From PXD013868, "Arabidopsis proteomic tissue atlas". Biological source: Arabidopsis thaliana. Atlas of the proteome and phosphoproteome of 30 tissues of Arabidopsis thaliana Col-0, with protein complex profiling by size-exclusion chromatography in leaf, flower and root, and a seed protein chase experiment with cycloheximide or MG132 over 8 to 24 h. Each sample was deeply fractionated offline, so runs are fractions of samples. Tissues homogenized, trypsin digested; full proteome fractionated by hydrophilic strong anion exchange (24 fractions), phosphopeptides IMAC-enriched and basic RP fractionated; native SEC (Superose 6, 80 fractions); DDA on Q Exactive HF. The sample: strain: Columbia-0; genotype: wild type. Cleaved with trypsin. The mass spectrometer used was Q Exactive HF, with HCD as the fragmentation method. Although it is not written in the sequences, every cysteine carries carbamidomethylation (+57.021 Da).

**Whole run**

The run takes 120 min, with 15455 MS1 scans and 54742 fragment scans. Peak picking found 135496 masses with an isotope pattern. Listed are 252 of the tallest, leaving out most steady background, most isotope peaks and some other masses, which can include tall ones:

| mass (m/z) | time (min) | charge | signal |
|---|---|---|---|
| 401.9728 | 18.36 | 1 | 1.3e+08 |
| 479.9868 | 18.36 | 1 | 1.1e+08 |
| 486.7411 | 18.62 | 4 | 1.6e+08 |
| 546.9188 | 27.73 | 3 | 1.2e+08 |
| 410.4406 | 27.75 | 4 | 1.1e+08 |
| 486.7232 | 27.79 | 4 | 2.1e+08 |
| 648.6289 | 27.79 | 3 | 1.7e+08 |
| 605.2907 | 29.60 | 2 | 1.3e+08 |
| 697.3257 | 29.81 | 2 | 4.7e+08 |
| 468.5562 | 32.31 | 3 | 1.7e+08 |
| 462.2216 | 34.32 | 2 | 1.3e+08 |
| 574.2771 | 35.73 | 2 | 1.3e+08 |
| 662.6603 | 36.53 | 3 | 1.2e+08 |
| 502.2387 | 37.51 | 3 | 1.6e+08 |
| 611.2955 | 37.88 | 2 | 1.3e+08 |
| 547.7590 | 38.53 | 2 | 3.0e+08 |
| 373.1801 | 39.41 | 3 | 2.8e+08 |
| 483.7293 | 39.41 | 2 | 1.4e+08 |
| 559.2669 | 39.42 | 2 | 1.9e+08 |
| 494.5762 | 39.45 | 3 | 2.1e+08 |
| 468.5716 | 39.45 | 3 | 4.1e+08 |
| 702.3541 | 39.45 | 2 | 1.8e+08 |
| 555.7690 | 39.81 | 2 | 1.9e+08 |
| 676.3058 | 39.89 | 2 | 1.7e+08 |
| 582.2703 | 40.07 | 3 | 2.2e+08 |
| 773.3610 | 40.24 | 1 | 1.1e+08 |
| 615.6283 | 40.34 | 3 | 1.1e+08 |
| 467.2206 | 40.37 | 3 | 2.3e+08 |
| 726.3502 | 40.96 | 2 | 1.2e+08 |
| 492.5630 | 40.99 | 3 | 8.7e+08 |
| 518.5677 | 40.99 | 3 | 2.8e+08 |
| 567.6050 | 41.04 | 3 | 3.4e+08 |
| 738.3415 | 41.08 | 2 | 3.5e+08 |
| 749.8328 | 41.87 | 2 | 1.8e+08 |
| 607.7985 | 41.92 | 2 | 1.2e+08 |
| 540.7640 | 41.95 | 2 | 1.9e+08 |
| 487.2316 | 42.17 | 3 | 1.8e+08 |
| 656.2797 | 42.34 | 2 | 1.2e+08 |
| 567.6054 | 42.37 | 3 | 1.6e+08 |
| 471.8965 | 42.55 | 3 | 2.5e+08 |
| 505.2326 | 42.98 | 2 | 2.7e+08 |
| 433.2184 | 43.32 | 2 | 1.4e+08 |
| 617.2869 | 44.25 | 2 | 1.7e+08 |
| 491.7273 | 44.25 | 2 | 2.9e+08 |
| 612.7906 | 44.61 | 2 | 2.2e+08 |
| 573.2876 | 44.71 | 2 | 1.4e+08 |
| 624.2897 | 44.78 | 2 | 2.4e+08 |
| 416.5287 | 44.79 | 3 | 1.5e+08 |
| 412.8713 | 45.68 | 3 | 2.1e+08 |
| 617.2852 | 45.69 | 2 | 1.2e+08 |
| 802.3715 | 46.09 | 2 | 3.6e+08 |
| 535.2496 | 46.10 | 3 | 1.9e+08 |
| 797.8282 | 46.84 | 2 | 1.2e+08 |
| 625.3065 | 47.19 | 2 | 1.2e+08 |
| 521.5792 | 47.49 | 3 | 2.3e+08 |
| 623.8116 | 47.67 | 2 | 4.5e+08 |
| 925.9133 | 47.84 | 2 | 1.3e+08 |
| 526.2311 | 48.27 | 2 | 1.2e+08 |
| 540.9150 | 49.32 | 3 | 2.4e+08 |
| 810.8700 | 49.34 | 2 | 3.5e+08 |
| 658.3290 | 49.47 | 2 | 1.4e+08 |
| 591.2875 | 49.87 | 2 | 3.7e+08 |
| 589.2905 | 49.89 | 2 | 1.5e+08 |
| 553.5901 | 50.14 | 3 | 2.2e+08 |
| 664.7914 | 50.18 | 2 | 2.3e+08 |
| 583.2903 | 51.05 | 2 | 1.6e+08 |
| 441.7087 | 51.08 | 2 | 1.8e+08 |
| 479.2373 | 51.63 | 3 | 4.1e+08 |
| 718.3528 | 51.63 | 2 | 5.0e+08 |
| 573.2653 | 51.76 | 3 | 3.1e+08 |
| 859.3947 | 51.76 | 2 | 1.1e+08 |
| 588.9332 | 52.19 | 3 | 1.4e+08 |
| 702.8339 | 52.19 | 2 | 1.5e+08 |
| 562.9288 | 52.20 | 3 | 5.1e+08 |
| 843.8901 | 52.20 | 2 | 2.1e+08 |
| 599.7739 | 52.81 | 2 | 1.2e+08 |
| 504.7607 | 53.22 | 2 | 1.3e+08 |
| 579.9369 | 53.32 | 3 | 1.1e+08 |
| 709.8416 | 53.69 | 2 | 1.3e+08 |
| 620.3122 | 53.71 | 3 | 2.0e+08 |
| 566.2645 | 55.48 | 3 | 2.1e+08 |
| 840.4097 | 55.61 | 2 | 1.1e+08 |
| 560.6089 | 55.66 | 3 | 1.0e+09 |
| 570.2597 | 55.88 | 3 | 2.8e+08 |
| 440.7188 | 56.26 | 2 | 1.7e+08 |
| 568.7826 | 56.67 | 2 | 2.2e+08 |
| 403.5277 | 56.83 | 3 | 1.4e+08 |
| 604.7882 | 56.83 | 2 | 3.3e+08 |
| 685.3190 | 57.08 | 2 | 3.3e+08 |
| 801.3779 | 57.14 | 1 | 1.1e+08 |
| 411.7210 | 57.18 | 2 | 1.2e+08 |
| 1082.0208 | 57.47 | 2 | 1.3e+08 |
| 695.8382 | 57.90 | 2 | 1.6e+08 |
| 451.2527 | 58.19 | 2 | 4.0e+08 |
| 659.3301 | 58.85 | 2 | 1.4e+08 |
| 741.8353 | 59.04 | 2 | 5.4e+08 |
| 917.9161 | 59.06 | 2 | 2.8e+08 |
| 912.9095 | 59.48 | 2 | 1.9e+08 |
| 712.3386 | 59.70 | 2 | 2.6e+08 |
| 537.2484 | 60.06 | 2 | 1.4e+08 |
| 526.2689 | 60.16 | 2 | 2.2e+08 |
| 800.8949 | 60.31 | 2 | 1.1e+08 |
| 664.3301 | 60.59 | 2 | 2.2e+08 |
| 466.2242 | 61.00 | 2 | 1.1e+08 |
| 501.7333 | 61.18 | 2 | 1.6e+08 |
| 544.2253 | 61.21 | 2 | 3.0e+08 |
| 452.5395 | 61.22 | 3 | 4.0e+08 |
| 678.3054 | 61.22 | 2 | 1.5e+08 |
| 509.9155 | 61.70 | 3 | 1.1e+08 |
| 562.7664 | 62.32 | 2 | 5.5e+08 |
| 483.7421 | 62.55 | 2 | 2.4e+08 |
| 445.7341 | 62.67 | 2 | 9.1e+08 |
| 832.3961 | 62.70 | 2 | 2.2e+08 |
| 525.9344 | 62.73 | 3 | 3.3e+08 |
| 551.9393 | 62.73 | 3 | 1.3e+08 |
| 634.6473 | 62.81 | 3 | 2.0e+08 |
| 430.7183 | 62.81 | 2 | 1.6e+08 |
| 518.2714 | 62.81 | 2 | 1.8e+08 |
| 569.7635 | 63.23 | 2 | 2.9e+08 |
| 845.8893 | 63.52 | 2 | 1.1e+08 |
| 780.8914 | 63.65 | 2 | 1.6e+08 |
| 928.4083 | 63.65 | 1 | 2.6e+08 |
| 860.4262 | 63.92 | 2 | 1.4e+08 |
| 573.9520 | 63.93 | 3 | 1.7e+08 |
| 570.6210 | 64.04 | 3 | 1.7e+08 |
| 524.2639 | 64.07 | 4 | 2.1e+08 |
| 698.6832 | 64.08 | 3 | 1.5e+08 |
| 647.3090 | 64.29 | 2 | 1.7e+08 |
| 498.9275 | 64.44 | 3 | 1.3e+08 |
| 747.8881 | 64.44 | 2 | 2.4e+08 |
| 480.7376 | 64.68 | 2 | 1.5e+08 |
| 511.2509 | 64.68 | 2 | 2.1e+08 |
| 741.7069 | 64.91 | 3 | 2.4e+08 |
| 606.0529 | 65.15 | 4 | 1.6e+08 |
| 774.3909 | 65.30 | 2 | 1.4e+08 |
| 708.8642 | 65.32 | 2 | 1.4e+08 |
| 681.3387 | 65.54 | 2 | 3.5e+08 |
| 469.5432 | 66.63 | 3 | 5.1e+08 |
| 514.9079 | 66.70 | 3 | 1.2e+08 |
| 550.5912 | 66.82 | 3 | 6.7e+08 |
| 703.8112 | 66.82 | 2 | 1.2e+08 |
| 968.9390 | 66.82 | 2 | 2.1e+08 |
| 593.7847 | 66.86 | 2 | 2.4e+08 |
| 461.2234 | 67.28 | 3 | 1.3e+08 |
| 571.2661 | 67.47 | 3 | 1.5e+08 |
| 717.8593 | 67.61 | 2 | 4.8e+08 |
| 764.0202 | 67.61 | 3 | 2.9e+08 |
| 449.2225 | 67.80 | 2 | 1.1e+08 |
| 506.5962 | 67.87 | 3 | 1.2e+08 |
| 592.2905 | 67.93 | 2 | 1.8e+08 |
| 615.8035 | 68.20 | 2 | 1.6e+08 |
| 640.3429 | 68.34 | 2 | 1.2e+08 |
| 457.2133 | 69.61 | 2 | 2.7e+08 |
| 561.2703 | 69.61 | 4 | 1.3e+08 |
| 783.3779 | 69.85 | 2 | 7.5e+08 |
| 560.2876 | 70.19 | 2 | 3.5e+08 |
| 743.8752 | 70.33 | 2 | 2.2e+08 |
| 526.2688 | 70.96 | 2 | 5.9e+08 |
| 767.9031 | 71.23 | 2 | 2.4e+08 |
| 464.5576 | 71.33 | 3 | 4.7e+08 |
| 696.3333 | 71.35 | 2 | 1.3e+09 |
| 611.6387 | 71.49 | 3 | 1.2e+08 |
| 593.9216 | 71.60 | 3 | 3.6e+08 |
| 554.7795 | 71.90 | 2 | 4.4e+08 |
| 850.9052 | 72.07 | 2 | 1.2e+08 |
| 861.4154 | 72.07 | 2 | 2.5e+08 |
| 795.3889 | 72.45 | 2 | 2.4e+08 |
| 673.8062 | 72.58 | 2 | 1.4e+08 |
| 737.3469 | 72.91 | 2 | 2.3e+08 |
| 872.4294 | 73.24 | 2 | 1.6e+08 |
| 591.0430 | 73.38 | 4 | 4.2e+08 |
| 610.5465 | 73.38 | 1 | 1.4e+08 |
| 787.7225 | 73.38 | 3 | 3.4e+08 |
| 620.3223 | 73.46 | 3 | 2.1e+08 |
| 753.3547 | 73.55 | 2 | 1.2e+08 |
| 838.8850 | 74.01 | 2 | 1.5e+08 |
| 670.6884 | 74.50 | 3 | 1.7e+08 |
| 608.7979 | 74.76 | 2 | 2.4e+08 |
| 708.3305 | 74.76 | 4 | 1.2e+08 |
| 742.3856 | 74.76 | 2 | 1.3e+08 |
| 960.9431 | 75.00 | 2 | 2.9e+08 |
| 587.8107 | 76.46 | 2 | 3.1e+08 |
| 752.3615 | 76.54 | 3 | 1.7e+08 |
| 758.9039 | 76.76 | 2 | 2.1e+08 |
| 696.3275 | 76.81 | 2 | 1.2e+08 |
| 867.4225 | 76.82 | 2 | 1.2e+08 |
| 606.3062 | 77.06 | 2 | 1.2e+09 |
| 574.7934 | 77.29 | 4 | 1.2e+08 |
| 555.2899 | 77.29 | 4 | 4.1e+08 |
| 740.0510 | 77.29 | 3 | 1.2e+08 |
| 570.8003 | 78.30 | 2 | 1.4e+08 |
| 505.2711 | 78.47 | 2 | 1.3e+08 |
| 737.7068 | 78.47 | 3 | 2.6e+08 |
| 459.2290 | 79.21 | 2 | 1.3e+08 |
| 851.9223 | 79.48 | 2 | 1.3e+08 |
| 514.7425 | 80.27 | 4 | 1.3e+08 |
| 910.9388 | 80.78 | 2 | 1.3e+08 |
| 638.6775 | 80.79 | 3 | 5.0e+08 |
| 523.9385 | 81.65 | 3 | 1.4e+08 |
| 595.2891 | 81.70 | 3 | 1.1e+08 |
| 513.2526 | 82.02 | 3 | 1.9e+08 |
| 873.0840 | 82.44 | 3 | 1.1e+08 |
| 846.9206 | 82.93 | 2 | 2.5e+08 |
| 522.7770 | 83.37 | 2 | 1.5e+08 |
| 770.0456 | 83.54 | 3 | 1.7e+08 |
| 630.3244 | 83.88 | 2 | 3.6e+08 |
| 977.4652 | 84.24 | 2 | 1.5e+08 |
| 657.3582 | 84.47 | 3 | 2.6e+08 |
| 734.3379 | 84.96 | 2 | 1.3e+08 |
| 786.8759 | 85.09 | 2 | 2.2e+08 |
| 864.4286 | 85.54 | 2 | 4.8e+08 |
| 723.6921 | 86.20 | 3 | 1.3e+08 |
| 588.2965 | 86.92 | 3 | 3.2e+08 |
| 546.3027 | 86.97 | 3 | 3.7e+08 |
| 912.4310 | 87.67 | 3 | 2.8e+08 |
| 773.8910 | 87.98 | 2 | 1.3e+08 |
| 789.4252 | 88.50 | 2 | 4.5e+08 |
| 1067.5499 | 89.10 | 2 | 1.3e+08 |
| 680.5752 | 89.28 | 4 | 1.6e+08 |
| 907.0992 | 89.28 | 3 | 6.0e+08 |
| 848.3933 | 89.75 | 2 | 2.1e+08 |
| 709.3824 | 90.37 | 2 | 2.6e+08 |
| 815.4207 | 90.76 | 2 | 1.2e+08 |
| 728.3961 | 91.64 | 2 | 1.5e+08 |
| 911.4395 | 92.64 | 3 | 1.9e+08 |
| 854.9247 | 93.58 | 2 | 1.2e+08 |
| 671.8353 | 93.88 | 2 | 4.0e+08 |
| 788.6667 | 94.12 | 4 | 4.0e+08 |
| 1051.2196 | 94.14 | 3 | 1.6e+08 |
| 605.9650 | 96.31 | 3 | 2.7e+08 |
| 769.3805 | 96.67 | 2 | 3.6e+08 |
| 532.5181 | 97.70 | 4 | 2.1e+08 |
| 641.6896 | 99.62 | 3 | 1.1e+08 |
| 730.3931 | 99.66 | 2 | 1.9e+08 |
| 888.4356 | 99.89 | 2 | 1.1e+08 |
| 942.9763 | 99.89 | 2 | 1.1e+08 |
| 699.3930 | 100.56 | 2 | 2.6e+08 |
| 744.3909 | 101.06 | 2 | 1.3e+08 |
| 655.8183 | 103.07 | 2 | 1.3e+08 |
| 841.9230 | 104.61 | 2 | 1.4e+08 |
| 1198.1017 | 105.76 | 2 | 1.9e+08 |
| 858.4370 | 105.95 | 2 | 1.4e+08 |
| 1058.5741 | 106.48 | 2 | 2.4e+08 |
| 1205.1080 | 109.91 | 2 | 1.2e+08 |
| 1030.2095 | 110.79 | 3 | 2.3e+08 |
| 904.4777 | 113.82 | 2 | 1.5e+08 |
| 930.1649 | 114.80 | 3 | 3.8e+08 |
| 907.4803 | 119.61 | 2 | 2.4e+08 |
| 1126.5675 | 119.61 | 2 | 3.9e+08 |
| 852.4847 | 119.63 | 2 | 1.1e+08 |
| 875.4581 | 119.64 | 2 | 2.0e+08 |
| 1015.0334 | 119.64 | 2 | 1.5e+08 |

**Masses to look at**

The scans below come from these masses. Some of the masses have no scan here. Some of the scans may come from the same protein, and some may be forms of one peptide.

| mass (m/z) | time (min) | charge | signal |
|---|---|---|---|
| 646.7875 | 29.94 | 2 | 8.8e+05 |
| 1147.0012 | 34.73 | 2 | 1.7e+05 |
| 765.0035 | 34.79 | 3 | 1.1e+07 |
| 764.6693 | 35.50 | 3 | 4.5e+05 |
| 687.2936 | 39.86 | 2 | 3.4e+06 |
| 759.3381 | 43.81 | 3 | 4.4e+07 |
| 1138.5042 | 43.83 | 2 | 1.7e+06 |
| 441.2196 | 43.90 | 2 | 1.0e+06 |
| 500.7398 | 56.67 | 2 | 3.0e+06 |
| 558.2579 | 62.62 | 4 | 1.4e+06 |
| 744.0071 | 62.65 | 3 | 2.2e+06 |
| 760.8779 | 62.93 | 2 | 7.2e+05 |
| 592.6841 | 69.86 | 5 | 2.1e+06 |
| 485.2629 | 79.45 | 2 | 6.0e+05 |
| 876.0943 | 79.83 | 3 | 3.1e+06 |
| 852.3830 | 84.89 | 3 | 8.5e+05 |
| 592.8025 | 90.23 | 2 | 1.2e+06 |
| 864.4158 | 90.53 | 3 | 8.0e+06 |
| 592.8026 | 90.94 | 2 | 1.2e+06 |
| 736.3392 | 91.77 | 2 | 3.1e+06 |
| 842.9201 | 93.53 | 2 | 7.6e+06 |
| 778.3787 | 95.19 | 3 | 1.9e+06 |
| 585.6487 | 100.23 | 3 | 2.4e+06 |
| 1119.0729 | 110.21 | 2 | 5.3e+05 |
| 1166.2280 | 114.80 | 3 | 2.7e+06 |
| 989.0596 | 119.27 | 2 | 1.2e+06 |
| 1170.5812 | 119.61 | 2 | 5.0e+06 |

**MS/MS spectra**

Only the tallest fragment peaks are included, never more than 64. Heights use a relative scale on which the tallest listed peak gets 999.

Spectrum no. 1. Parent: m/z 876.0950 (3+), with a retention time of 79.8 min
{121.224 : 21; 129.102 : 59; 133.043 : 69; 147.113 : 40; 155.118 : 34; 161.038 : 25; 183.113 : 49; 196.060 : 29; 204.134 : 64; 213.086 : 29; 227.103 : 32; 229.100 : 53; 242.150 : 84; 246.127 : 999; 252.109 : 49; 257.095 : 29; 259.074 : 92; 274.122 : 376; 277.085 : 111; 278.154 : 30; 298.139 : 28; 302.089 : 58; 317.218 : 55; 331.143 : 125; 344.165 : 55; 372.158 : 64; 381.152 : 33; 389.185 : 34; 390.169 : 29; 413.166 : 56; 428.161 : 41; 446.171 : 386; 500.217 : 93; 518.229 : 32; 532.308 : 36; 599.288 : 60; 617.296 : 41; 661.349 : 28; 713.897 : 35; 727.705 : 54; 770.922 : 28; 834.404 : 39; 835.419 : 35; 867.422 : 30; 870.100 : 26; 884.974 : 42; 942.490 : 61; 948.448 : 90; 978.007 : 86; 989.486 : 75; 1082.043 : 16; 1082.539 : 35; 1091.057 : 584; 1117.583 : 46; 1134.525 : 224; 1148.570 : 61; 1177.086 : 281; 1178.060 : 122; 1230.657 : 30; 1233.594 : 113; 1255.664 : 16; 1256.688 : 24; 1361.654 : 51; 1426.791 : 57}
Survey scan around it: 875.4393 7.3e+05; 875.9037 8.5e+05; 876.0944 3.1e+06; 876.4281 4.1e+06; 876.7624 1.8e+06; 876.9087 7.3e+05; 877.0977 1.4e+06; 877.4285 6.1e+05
Interpreted peaks:
147.113: y1
204.134: y2
317.218: y3
532.308: y5
661.349: y6
989.486: y9
1117.583: y10
1230.657: y11
1426.791: y13
713.897: y13^2+
770.922: y14^2+
884.974: y16^2+
942.490: y17^2+
978.007: y18^2+
1091.057: y20^2+
1148.570: y21^2+
1177.086: y22^2+
274.122: b2
331.143: b3
446.171: b4
129.102: y1-18
1082.043: y20-18^2+
1082.539: y20-17^2+
428.161: b4-18
133.043: a1
246.127: a2
213.086: int DP
227.103: int PE
242.150: int QI
298.139: int PEA
413.166: int DPEA
Top candidate: CIGDPEADVENPVLKAEQESQIGK
Estimated confidence: confident
Other possibilities: n/a
Likely co-fragmented peptide: EM(ox)IQVWNANEELMK [z=2] - b2 277.085, y2 278.154, b3 390.169, b4 518.229, b5 617.296, y7 834.404, y8 948.448, y9 1134.525, y10 1233.594, y11 1361.654

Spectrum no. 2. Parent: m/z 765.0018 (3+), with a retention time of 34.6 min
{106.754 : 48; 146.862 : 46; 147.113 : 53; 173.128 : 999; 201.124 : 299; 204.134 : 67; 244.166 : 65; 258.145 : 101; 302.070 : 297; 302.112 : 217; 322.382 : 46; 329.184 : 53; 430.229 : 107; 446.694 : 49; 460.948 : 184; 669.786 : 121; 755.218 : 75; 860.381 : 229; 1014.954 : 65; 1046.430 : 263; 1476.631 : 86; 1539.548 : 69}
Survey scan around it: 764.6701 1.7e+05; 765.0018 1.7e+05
Interpreted peaks:
147.113: y1
244.166: y2
860.381: y8
1476.631: y14
201.124: b2
258.145: b3
329.184: b4
173.128: a2
Top candidate: SIGAEDDKPSAM(ox)DVDSENGNPK via the M+1 peak
Estimated confidence: fairly confident
Other possibilities: n/a

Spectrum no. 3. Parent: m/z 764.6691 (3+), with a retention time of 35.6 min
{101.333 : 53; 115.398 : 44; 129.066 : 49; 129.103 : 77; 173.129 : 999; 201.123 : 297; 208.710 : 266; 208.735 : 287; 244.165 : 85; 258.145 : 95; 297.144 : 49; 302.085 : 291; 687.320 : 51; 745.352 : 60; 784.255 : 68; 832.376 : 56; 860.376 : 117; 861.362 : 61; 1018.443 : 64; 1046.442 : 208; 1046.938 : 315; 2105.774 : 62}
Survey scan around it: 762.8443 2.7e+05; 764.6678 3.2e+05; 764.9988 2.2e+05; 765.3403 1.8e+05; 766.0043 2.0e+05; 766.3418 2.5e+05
Interpreted peaks:
244.165: y2
745.352: y7
860.376: y8
1046.442: y20^2+
201.123: b2
258.145: b3
129.103: y1-18
173.129: a2
129.066: int GA
1046.938: y20^2+ isotope
Top candidate: SIGAEDDKPSAM(ox)DVDSENGNPK
Estimated confidence: tentative
Other possibilities: n/a

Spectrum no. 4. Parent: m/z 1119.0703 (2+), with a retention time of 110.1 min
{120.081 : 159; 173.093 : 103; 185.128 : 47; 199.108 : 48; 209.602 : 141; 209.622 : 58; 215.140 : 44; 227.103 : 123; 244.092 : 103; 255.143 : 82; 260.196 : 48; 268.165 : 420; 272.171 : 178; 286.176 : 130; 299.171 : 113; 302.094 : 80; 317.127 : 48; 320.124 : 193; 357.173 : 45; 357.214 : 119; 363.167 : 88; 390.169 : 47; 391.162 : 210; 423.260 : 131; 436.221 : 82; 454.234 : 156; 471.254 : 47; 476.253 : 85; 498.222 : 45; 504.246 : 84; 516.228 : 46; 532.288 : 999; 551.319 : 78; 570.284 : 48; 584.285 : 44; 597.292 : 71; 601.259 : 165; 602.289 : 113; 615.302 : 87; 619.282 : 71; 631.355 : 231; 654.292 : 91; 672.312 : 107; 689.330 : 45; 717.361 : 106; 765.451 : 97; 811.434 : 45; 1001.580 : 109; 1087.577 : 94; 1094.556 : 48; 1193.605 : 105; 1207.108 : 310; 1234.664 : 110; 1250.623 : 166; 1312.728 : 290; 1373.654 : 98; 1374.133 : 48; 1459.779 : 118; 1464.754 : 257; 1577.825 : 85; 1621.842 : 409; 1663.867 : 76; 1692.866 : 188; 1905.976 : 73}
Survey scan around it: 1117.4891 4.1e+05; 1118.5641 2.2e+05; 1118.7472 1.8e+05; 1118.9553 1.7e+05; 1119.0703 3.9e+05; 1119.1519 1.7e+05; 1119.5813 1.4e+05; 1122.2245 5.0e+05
Interpreted peaks: none made
Top candidate: unidentified

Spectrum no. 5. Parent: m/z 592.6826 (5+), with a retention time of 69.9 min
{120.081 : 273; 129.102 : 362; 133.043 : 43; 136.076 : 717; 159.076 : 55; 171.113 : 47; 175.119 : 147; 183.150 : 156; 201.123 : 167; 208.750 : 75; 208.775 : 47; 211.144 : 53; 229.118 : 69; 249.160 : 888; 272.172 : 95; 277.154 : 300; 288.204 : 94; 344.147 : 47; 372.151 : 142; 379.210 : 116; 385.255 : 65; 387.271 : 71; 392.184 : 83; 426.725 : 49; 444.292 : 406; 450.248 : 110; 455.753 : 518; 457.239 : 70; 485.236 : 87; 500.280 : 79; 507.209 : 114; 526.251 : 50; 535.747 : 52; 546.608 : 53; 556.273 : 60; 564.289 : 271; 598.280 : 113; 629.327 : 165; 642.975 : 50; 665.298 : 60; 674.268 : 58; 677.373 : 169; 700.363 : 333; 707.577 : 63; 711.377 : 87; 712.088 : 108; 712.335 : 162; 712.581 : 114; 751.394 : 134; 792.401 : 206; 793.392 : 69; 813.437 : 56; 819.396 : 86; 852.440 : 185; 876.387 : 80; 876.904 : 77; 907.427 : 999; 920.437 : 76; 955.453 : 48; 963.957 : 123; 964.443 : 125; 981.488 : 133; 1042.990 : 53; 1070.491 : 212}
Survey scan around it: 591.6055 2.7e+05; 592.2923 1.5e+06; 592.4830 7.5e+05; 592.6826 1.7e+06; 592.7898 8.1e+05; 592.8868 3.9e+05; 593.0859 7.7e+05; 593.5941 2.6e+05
Interpreted peaks:
175.119: y1
288.204: y2
387.271: y3
444.292: y4
751.394: y6
852.440: y7
426.725: y7^2+
981.488: y8
546.608: y13^3+
920.437: y15^2+
963.957: y16^2+
642.975: y16^3+
1042.990: y18^2+
171.113: b2
711.377: b7
955.453: y16-17^2+
120.081: immonium F
133.043: immonium C(cam)
136.076: immonium Y
Top candidate: IGEKGPEYGTSSDYKDHIETCFGVIR via the M+1 peak
Estimated confidence: confident
Other possibilities: n/a

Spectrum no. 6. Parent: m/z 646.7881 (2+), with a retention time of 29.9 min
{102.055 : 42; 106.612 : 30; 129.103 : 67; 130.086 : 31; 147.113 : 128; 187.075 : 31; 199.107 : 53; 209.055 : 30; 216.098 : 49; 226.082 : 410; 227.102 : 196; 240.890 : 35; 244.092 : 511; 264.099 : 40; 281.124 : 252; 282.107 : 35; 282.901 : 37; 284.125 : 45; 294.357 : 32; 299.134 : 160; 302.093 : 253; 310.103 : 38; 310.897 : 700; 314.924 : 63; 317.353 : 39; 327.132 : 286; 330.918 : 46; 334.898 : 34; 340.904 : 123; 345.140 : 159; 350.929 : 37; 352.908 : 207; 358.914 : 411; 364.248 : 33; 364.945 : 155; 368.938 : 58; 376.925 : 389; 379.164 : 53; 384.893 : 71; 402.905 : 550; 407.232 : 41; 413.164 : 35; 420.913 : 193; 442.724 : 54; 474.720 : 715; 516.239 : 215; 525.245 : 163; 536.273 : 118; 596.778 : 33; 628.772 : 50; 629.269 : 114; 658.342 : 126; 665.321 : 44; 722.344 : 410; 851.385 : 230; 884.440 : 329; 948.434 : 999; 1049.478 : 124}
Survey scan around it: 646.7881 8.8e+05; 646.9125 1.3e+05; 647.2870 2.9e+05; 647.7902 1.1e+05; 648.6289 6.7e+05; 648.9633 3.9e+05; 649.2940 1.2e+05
Interpreted peaks:
147.113: y1
407.232: y3
536.273: y4
665.321: y5
722.344: y6
851.385: y7
948.434: y8
474.720: y8^2+
1049.478: y9
525.245: y9^2+
244.092: b2
345.140: b3
129.103: y1-18
130.086: y1-17
658.342: y6-64
884.440: y8-64
442.724: y8-64^2+
516.239: y9-18^2+
226.082: b2-18
327.132: b3-18
102.055: a1
216.098: a2
199.107: int TP
227.102: int PE
284.125: int PEG
413.164: int PEGE
Top candidate: ENTPEGEEM(ox)IK
Estimated confidence: confident
Other possibilities: n/a

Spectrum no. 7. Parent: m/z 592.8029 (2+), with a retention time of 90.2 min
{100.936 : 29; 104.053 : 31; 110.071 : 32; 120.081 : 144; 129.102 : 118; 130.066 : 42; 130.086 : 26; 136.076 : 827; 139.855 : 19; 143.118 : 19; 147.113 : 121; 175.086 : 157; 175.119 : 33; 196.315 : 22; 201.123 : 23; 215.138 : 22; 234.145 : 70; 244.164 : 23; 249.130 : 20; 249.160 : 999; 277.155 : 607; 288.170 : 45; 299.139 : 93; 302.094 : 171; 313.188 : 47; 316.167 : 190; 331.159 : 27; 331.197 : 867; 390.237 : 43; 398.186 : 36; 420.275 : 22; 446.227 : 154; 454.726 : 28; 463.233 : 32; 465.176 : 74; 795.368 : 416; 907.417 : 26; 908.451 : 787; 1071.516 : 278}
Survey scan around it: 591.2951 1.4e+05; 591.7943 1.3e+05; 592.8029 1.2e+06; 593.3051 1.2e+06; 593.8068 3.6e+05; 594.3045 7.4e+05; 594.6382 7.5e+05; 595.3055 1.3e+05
Interpreted peaks:
147.113: y1
234.145: y2
331.197: y3
446.227: y4
795.368: y6
398.186: y6^2+
908.451: y7
454.726: y7^2+
1071.516: y8
277.155: b2
390.237: b3
129.102: y1-18
130.086: y1-17
313.188: y3-18
249.160: a2
288.170: int LW(ox)-28
316.167: int LW(ox)
463.233: int LW(ox)F
465.176: int W(ox)FD
120.081: immonium F
136.076: immonium Y
Top candidate: IYLW(ox)FDPSK
Estimated confidence: leaning
Other possibilities: n/a

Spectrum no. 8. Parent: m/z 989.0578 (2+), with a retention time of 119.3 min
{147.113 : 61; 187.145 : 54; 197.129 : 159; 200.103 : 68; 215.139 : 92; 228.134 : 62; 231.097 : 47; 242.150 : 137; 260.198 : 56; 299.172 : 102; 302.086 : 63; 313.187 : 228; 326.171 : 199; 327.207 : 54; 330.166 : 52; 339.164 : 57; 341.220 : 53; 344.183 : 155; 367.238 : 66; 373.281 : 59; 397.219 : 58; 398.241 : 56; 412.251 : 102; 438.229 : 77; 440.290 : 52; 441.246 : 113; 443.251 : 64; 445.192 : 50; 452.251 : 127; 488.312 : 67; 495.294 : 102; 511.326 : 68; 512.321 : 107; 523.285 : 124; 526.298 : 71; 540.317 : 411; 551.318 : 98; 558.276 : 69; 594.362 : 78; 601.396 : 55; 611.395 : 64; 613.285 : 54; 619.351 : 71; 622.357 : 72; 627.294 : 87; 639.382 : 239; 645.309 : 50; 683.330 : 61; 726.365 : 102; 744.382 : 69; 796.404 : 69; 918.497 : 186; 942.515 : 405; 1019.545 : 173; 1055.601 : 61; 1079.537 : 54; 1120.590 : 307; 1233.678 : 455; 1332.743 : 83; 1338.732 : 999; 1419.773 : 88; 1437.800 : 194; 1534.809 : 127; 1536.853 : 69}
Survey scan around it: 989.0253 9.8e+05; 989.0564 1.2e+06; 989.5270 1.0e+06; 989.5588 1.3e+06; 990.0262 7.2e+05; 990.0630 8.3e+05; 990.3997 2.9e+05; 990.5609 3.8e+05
Interpreted peaks:
147.113: y1
260.198: y2
373.281: y3
601.396: y5
942.515: y8
1055.601: y9
1338.732: y11
1437.800: y12
242.150: b3
313.187: b4
441.246: b5
540.317: b6
639.382: b7
523.285: b6-17
622.357: b7-17
512.321: a6
197.129: int VP
200.103: int AQ
228.134: int QV
299.172: int AQV
398.241: int AQVV
683.330: int PEDDLL
Top candidate: GALAQVVPWIPEDDLLLK
Estimated confidence: confident
Other possibilities: n/a

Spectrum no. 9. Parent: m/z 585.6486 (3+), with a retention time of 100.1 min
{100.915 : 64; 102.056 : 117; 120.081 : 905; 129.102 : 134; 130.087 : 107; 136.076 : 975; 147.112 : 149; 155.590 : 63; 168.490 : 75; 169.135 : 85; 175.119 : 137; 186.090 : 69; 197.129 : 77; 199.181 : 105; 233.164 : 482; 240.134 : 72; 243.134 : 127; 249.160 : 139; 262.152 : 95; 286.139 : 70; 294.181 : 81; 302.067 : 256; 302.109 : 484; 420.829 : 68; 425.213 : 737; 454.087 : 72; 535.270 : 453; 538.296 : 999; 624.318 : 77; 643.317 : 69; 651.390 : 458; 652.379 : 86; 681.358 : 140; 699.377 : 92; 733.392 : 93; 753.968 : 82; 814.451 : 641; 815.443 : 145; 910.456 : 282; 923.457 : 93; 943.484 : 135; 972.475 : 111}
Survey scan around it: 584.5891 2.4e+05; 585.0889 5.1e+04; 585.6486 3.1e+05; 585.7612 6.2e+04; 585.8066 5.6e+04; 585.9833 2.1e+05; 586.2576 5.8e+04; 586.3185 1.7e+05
Interpreted peaks:
175.119: y1
262.152: y2
425.213: y3
538.296: y4
651.390: y5
814.451: y6
943.484: y7
699.377: b6
240.134: b2-17
120.081: b2-18^2+
681.358: b6-18
243.134: int IE
102.056: immonium E
136.076: immonium Y
Top candidate: QKIEAEIEYLIYSR
Estimated confidence: confident
Other possibilities: n/a

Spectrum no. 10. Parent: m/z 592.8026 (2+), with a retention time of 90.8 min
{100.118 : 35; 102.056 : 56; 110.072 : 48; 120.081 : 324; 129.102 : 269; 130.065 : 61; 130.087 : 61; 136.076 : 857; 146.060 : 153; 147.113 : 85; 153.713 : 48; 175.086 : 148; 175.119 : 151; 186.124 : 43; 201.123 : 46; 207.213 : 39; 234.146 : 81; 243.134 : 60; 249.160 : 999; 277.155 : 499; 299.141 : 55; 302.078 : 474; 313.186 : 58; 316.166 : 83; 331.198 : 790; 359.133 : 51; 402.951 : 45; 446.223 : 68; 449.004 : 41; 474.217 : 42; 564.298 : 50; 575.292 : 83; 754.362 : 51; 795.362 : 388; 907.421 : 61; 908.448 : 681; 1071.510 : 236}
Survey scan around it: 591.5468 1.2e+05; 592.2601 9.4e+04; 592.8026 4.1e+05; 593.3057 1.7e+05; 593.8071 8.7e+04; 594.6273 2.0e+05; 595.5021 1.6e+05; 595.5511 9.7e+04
Interpreted peaks:
147.113: y1
234.146: y2
331.198: y3
446.223: y4
795.362: y6
908.448: y7
1071.510: y8
277.155: b2
129.102: y1-18
130.087: y1-17
313.186: y3-18
575.292: y5-18
249.160: a2
316.166: int LW(ox)
120.081: immonium F
136.076: immonium Y
Top candidate: IYLW(ox)FDPSK
Estimated confidence: leaning
Other possibilities: n/a

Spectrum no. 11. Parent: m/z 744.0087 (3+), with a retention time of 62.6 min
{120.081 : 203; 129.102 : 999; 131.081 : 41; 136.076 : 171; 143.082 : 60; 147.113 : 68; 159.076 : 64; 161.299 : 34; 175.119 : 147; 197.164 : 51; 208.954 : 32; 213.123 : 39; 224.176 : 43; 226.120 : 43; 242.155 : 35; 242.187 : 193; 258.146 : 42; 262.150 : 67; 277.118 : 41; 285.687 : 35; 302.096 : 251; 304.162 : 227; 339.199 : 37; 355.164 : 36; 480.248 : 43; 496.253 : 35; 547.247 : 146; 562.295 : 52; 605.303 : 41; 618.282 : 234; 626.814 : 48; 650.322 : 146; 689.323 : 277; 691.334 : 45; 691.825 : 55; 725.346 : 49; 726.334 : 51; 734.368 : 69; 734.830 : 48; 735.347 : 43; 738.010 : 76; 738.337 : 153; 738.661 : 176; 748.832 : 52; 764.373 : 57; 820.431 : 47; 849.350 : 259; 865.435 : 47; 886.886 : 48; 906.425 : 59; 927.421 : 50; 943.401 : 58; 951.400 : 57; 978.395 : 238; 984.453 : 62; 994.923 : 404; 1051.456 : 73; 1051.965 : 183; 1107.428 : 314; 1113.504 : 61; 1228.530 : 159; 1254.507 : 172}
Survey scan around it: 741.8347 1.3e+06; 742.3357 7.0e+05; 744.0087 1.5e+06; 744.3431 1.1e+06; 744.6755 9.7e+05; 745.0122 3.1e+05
Interpreted peaks:
175.119: y1
304.162: y2
547.247: y4
618.282: y5
689.323: y6
849.350: y7
978.395: y8
1107.428: y9
1254.507: y10
748.832: y12^2+
886.886: y14^2+
951.400: y15^2+
994.923: y16^2+
1051.456: y17^2+
242.187: b2
734.368: b6
562.295: b9^2+
626.814: b10^2+
691.334: b11^2+
224.176: b2-18
480.248: b8-17^2+
738.010: precursor-18^3+
738.337: precursor-17^3+
143.082: int AA
277.118: int EF
120.081: immonium F
Top candidate: KLSEFENKFEECAANEER
Estimated confidence: confident
Other possibilities: n/a

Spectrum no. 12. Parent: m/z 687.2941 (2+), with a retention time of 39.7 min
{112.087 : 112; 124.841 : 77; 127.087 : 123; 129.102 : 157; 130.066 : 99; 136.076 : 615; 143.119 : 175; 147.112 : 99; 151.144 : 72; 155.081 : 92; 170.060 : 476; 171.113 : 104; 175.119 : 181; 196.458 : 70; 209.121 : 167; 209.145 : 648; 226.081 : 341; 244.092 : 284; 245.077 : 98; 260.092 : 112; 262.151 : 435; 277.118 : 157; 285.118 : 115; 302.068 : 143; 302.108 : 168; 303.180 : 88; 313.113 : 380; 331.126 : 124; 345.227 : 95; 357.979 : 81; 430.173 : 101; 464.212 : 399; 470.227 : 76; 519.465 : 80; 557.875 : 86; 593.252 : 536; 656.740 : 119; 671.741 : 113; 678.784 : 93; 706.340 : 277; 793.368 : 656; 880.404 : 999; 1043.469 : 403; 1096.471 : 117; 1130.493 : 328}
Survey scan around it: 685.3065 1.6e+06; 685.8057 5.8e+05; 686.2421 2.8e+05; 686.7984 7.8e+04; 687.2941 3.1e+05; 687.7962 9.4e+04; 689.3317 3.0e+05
Interpreted peaks:
175.119: y1
262.151: y2
464.212: y4
593.252: y5
706.340: y6
793.368: y7
880.404: y8
1043.469: y9
1130.493: y10
244.092: b2
331.126: b3
226.081: b2-18
313.113: b3-18
678.784: precursor-17^2+
112.087: immonium R-17
136.076: immonium Y
Top candidate: ENSYSSLESDSR
Estimated confidence: confident
Other possibilities: n/a

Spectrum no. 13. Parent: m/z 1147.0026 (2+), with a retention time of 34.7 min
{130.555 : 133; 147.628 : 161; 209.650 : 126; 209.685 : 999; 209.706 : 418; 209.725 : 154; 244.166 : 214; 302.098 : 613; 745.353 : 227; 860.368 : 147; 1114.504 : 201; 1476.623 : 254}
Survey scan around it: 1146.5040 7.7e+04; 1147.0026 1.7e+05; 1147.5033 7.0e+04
Interpreted peaks:
244.166: y2
745.353: y7
860.368: y8
1476.623: y14
1114.504: precursor-64^2+
Top candidate: SIGAEDDKPSAM(ox)DVDSENGNPK via the M+1 peak
Estimated confidence: tentative
Other possibilities: n/a

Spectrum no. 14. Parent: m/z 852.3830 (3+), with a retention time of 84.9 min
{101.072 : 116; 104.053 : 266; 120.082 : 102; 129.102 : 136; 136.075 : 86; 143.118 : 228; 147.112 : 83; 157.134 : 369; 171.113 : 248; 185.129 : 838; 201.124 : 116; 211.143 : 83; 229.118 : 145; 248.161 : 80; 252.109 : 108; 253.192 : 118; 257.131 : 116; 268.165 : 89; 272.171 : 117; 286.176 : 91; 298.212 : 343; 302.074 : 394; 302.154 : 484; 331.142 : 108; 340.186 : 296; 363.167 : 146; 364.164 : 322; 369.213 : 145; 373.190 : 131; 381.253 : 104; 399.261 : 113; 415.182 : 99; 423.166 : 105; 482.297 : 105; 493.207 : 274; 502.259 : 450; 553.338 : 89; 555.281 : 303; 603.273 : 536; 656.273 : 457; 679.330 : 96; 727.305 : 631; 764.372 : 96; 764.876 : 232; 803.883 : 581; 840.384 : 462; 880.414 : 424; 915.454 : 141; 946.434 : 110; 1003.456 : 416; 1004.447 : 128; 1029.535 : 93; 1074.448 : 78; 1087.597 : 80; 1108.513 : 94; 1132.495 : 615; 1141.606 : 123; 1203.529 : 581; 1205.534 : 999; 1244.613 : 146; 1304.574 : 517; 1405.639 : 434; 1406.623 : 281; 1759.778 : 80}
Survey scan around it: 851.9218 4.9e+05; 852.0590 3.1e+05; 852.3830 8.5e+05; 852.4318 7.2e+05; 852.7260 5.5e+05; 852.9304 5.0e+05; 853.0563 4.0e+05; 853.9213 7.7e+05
Interpreted peaks:
1205.534: y11
603.273: y11^2+
880.414: y16^2+
171.113: b2
302.154: b3
373.190: b4
229.118: y2-18
1203.529: b22-18^2+
143.118: a2
340.186: int PLE
555.281: int PLESQ
101.072: immonium Q
104.053: immonium M
136.075: immonium Y
Top candidate: GIMAQ(deam)YMPLESQPPNTSGHHMDI
Estimated confidence: tentative
Other possibilities: GIMAQYMPLESQPPNTSGHHMDI via the M+1 peak (doubtful)
The 1 Da shift has two readings: isotope or deamidation.

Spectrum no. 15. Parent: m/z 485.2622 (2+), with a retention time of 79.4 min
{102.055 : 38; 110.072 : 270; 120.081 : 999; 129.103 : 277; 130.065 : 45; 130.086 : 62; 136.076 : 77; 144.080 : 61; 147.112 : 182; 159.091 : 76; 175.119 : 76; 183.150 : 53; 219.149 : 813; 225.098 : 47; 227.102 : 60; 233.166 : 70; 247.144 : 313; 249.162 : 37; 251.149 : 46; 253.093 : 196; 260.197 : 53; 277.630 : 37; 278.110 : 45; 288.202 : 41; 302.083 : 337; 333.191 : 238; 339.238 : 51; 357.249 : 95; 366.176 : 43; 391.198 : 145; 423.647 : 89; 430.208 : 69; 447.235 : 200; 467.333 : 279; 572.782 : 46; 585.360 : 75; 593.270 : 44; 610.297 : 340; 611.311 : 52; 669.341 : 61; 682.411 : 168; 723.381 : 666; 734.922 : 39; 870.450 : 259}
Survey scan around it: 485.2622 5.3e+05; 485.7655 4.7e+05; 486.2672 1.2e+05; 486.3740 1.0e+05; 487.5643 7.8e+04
Interpreted peaks:
147.112: y1
333.191: y2
447.235: y3
610.297: y4
723.381: y5
870.450: y6
247.144: b2
129.103: y1-18
130.086: y1-17
430.208: y3-17
593.270: y4-17
219.149: a2
391.198: int LYN
120.081: immonium F
136.076: immonium Y
159.091: immonium W
Top candidate: VFLYNWK
Estimated confidence: confident
Other possibilities: n/a

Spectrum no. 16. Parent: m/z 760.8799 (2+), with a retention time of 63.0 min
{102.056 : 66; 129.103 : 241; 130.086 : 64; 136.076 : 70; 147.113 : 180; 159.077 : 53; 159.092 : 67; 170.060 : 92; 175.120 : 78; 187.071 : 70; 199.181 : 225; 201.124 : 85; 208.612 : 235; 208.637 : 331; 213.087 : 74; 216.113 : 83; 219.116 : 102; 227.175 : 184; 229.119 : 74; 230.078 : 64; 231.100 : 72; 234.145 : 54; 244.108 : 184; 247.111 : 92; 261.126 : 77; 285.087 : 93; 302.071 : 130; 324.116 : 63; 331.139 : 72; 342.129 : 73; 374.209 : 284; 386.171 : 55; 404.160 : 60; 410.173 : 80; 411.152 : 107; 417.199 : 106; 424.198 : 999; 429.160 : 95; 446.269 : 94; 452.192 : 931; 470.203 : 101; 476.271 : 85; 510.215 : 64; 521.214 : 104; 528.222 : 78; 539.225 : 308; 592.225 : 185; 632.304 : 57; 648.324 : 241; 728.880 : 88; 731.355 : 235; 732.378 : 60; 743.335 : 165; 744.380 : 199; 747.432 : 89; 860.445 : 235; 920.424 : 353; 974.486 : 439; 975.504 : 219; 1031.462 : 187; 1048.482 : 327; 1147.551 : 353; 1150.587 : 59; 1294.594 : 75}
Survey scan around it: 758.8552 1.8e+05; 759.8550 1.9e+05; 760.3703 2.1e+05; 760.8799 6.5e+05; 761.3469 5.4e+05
Interpreted peaks:
147.113: y1
920.424: y8
1048.482: y9
1147.551: y10
1294.594: y11
227.175: b2
374.209: b3
129.103: y1-18
130.086: y1-17
1031.462: y9-17
199.181: a2
728.880: precursor-64^2+
102.056: immonium E
Top candidate: LLM(ox)VQAEDTDELK
Estimated confidence: fairly confident
Other possibilities: n/a

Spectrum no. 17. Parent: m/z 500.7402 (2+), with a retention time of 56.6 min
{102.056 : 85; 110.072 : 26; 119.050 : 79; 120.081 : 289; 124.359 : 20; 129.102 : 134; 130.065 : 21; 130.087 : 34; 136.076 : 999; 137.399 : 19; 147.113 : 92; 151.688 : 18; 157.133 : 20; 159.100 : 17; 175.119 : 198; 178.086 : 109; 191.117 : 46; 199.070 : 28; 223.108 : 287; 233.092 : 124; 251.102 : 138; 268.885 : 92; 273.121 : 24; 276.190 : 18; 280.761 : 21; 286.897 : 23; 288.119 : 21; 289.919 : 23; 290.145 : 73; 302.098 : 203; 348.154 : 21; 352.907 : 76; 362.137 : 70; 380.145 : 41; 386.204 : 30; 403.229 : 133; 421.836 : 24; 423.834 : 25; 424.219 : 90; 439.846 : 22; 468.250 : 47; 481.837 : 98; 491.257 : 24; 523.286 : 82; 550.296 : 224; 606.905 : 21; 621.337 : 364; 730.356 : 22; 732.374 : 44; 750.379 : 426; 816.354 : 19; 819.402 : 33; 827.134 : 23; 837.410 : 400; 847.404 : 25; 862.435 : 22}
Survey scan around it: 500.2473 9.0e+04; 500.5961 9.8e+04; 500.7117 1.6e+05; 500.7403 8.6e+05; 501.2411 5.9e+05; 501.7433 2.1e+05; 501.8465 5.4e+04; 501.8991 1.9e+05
Interpreted peaks:
175.119: y1
290.145: y2
403.229: y3
550.296: y4
621.337: y5
750.379: y6
837.410: y7
251.102: b2
380.145: b3
273.121: y2-17
386.204: y3-17
732.374: y6-18
819.402: y7-18
233.092: b2-18
362.137: b3-18
223.108: a2
288.119: int SEA
348.154: int EAF
102.056: immonium E
120.081: immonium F
136.076: immonium Y
Top candidate: YSEAFLDR
Estimated confidence: confident
Other possibilities: n/a

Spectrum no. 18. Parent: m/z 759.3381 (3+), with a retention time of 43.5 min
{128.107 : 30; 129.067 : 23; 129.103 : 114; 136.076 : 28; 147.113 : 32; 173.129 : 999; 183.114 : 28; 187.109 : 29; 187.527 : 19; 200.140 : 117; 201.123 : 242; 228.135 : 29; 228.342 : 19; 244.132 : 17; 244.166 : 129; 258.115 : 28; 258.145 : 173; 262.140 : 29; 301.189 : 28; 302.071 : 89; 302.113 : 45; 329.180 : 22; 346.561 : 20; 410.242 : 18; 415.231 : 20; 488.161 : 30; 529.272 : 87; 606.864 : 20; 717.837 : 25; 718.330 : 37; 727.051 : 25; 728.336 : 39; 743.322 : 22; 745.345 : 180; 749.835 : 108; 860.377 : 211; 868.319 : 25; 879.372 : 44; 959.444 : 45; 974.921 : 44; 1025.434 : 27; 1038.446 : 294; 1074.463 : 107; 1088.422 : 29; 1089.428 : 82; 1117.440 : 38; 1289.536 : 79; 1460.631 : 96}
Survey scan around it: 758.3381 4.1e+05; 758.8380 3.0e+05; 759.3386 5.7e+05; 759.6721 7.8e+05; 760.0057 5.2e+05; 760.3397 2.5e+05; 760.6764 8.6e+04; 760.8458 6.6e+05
Interpreted peaks:
147.113: y1
244.166: y2
415.231: y4
529.272: y5
745.345: y7
860.377: y8
959.444: y9
1074.463: y10
1460.631: y14
1038.446: y20^2+
201.123: b2
258.145: b3
329.180: b4
129.103: y1-18
183.114: b2-18
173.129: a2
301.189: a4
129.067: int GA
Top candidate: SIGAEDDKPSAMDVDSENGNPK
Estimated confidence: confident
Other possibilities: n/a

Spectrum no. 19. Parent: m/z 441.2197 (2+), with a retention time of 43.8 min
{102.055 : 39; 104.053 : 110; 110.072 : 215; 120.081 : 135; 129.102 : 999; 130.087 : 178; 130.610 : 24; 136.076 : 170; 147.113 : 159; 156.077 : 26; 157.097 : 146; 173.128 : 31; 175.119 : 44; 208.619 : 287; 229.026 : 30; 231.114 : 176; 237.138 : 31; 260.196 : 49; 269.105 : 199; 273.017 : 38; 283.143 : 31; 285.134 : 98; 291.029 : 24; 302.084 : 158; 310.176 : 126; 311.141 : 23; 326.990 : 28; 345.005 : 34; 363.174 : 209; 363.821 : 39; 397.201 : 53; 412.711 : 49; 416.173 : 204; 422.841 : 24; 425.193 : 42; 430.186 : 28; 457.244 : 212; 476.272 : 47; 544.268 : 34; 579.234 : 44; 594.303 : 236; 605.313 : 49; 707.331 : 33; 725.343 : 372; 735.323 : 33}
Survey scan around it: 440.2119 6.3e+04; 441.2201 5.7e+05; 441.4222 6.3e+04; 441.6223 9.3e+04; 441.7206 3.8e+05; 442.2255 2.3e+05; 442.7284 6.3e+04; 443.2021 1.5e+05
Interpreted peaks:
147.113: y1
310.176: y2
457.244: y3
594.303: y4
725.343: y5
363.174: y5^2+
412.711: y6^2+
157.097: b2
425.193: b4
735.323: b6
130.087: y1-17
129.102: a2
397.201: a4
707.331: a6
231.114: int VM
269.105: int MH
283.143: int FY-28
285.134: int HF
311.141: int FY
416.173: int MHF
579.234: int MHFY
104.053: immonium M
110.072: immonium H
120.081: immonium F
136.076: immonium Y
Top candidate: GVMHFYK
Estimated confidence: confident
Other possibilities: n/a

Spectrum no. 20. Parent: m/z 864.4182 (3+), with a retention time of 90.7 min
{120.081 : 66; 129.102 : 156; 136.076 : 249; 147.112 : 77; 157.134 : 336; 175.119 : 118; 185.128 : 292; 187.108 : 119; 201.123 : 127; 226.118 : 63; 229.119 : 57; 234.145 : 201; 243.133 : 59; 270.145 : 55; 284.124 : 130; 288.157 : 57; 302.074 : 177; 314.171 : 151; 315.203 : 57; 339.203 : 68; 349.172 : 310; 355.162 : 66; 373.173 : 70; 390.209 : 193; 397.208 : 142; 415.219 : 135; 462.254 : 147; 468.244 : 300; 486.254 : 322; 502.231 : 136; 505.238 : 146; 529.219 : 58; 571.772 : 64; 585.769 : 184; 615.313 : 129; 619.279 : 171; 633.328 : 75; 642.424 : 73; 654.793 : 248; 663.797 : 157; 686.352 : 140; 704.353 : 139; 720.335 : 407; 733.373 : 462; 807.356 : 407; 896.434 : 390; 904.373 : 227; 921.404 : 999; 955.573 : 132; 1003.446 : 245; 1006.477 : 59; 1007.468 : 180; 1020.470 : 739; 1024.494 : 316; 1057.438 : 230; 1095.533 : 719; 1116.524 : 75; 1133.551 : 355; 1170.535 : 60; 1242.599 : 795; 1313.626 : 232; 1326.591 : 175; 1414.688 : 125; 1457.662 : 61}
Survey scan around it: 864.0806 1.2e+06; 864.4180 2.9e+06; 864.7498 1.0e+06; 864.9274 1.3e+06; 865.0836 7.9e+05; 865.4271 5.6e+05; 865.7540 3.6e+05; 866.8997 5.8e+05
Interpreted peaks:
175.119: y1
390.209: y3
505.238: y4
619.279: y5
720.335: y6
807.356: y7
921.404: y8
1020.470: y9
1133.551: y10
229.119: b2
1057.438: b9
529.219: b9^2+
1170.535: b10
585.769: b10^2+
1457.662: b13
904.373: y8-17
1003.446: y9-17
502.231: y9-17^2+
1116.524: y10-17
615.313: y11-17^2+
1007.468: y18-18^2+
1326.591: b12-18
663.797: b12-18^2+
201.123: a2
270.145: int LSS-18
288.157: int LSS
373.173: int DGLS
136.076: immonium Y
Top candidate: EVDKSYYDGLSSLLVNSTNDTNR via the M+1 peak
Estimated confidence: confident
Other possibilities: n/a

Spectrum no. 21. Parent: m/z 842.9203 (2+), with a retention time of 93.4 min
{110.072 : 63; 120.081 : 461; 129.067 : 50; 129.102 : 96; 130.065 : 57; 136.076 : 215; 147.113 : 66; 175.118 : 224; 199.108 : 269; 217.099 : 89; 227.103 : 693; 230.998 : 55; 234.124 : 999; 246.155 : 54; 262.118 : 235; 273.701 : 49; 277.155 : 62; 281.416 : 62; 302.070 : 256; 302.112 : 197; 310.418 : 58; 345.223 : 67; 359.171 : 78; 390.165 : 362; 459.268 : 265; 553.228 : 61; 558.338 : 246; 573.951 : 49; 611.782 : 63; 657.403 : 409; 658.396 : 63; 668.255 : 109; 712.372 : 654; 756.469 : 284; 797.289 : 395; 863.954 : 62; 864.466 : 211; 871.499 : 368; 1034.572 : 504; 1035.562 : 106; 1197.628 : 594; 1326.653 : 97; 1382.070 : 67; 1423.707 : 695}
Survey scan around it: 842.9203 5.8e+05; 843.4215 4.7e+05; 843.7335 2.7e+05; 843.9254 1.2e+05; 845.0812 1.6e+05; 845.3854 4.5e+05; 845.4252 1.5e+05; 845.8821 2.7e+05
Interpreted peaks:
175.118: y1
246.155: y2
345.223: y3
459.268: y4
558.338: y5
657.403: y6
756.469: y7
871.499: y8
1034.572: y9
1197.628: y10
1326.653: y11
1423.707: y12
712.372: y12^2+
262.118: b2
359.171: b3
234.124: a2
199.108: int PE-28
227.103: int PE
390.165: int PEY
553.228: int PEYY
668.255: int PEYYD
120.081: immonium F
136.076: immonium Y
Top candidate: NFPEYYDVVVNVAR
Estimated confidence: confident
Other possibilities: n/a

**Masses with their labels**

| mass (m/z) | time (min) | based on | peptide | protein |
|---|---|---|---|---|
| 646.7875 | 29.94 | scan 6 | ENTPEGEEM(ox)IK | KIN5D |
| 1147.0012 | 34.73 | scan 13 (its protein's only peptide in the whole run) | SIGAEDDKPSAM(ox)DVDSENGNPK via the M+1 peak (uncertain) | ABH1, if the peptide is right (rests on one peptide) |
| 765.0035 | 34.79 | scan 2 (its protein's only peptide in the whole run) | SIGAEDDKPSAM(ox)DVDSENGNPK via the M+1 peak | ABH1 (rests on one peptide) |
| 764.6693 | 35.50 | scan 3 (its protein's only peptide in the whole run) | SIGAEDDKPSAM(ox)DVDSENGNPK (uncertain) | ABH1, if the peptide is right (rests on one peptide) |
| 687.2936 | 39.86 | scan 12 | ENSYSSLESDSR | WIP1 |
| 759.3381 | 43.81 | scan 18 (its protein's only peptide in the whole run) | SIGAEDDKPSAMDVDSENGNPK | ABH1 (rests on one peptide) |
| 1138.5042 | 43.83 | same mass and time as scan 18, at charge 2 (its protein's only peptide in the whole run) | SIGAEDDKPSAMDVDSENGNPK | ABH1 (rests on one peptide) |
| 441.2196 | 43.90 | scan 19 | GVMHFYK | NIFS1 |
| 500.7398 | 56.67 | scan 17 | YSEAFLDR | At1g14460 |
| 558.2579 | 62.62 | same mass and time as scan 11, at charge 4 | KLSEFENKFEECAANEER | KIN5D |
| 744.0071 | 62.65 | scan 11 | KLSEFENKFEECAANEER | KIN5D |
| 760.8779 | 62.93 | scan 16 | LLM(ox)VQAEDTDELK | RIC1 C-terminal alpha solenoid region domain-containing protein (A0A5S9XMS9) |
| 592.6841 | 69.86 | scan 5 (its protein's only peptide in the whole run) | IGEKGPEYGTSSDYKDHIETCFGVIR via the M+1 peak | ABH1 (rests on one peptide) |
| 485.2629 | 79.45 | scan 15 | VFLYNWK | At1g14460 (or a close relative) |
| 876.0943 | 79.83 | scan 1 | CIGDPEADVENPVLKAEQESQIGK | VSR1 |
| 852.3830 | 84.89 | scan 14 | GIMAQ(deam)YMPLESQPPNTSGHHMDI (uncertain) | VSR1 |
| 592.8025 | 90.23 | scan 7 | IYLW(ox)FDPSK (uncertain) | XTH4, if the peptide is right |
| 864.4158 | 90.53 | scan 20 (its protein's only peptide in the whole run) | EVDKSYYDGLSSLLVNSTNDTNR via the M+1 peak | FHA domain-containing protein (A0A5S9XKR5) (rests on one peptide) |
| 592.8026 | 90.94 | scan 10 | IYLW(ox)FDPSK (uncertain) | XTH4, if the peptide is right |
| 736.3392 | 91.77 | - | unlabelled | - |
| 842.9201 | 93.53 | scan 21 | NFPEYYDVVVNVAR | RIC1 C-terminal alpha solenoid region domain-containing protein (A0A5S9XMS9) |
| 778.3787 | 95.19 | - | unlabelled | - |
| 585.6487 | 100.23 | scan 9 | QKIEAEIEYLIYSR | WIP1 |
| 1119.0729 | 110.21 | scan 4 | unlabelled | - |
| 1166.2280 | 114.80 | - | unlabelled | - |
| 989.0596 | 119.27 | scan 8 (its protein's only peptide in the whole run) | GALAQVVPWIPEDDLLLK | FHA domain-containing protein (A0A5S9XKR5) (rests on one peptide) |
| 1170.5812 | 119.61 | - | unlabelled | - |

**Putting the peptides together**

- Scans 1 and 14: 2 peptides of Vacuolar-sorting receptor 1 (VSR1, P93026). These scans cover residues 337-360 and 601-623 of its 623 residues.
- Scans 2, 5 and 18: 2 peptides of Nuclear cap-binding protein subunit 1 (ABH1, Q9SIU2). These scans cover residues 11-36 and 763-784 of its 848 residues. Scans 3 and 13 may belong here too.
- Scans 6 and 11: 2 peptides of Kinesin-like protein KIN-5D (KIN5D, Q9LZU5). These scans cover residues 278-288 and 748-765 of its 1058 residues.
- Scans 8 and 20: 2 peptides of FHA domain-containing protein (C24_LOCUS15690, A0A5S9XKR5). These scans cover residues 53-70 and 302-324 of its 753 residues.
- Scans 9 and 12: 2 peptides of WPP domain-interacting protein 1 (WIP1, Q8GXA4). These scans cover residues 223-234 and 379-392 of its 489 residues.
- Scans 15 and 17: 2 peptides of Protein STICHEL-like 1 (At1g14460, F4HW65). These scans cover residues 86-92 and 724-731 of its 1116 residues. 1 of the peptides could also come from a close relative.
- Scans 16 and 21: 2 peptides of RIC1 C-terminal alpha solenoid region domain-containing protein (C24_LOCUS16402, A0A5S9XMS9). These scans cover residues 425-437 and 835-848 of its 1686 residues.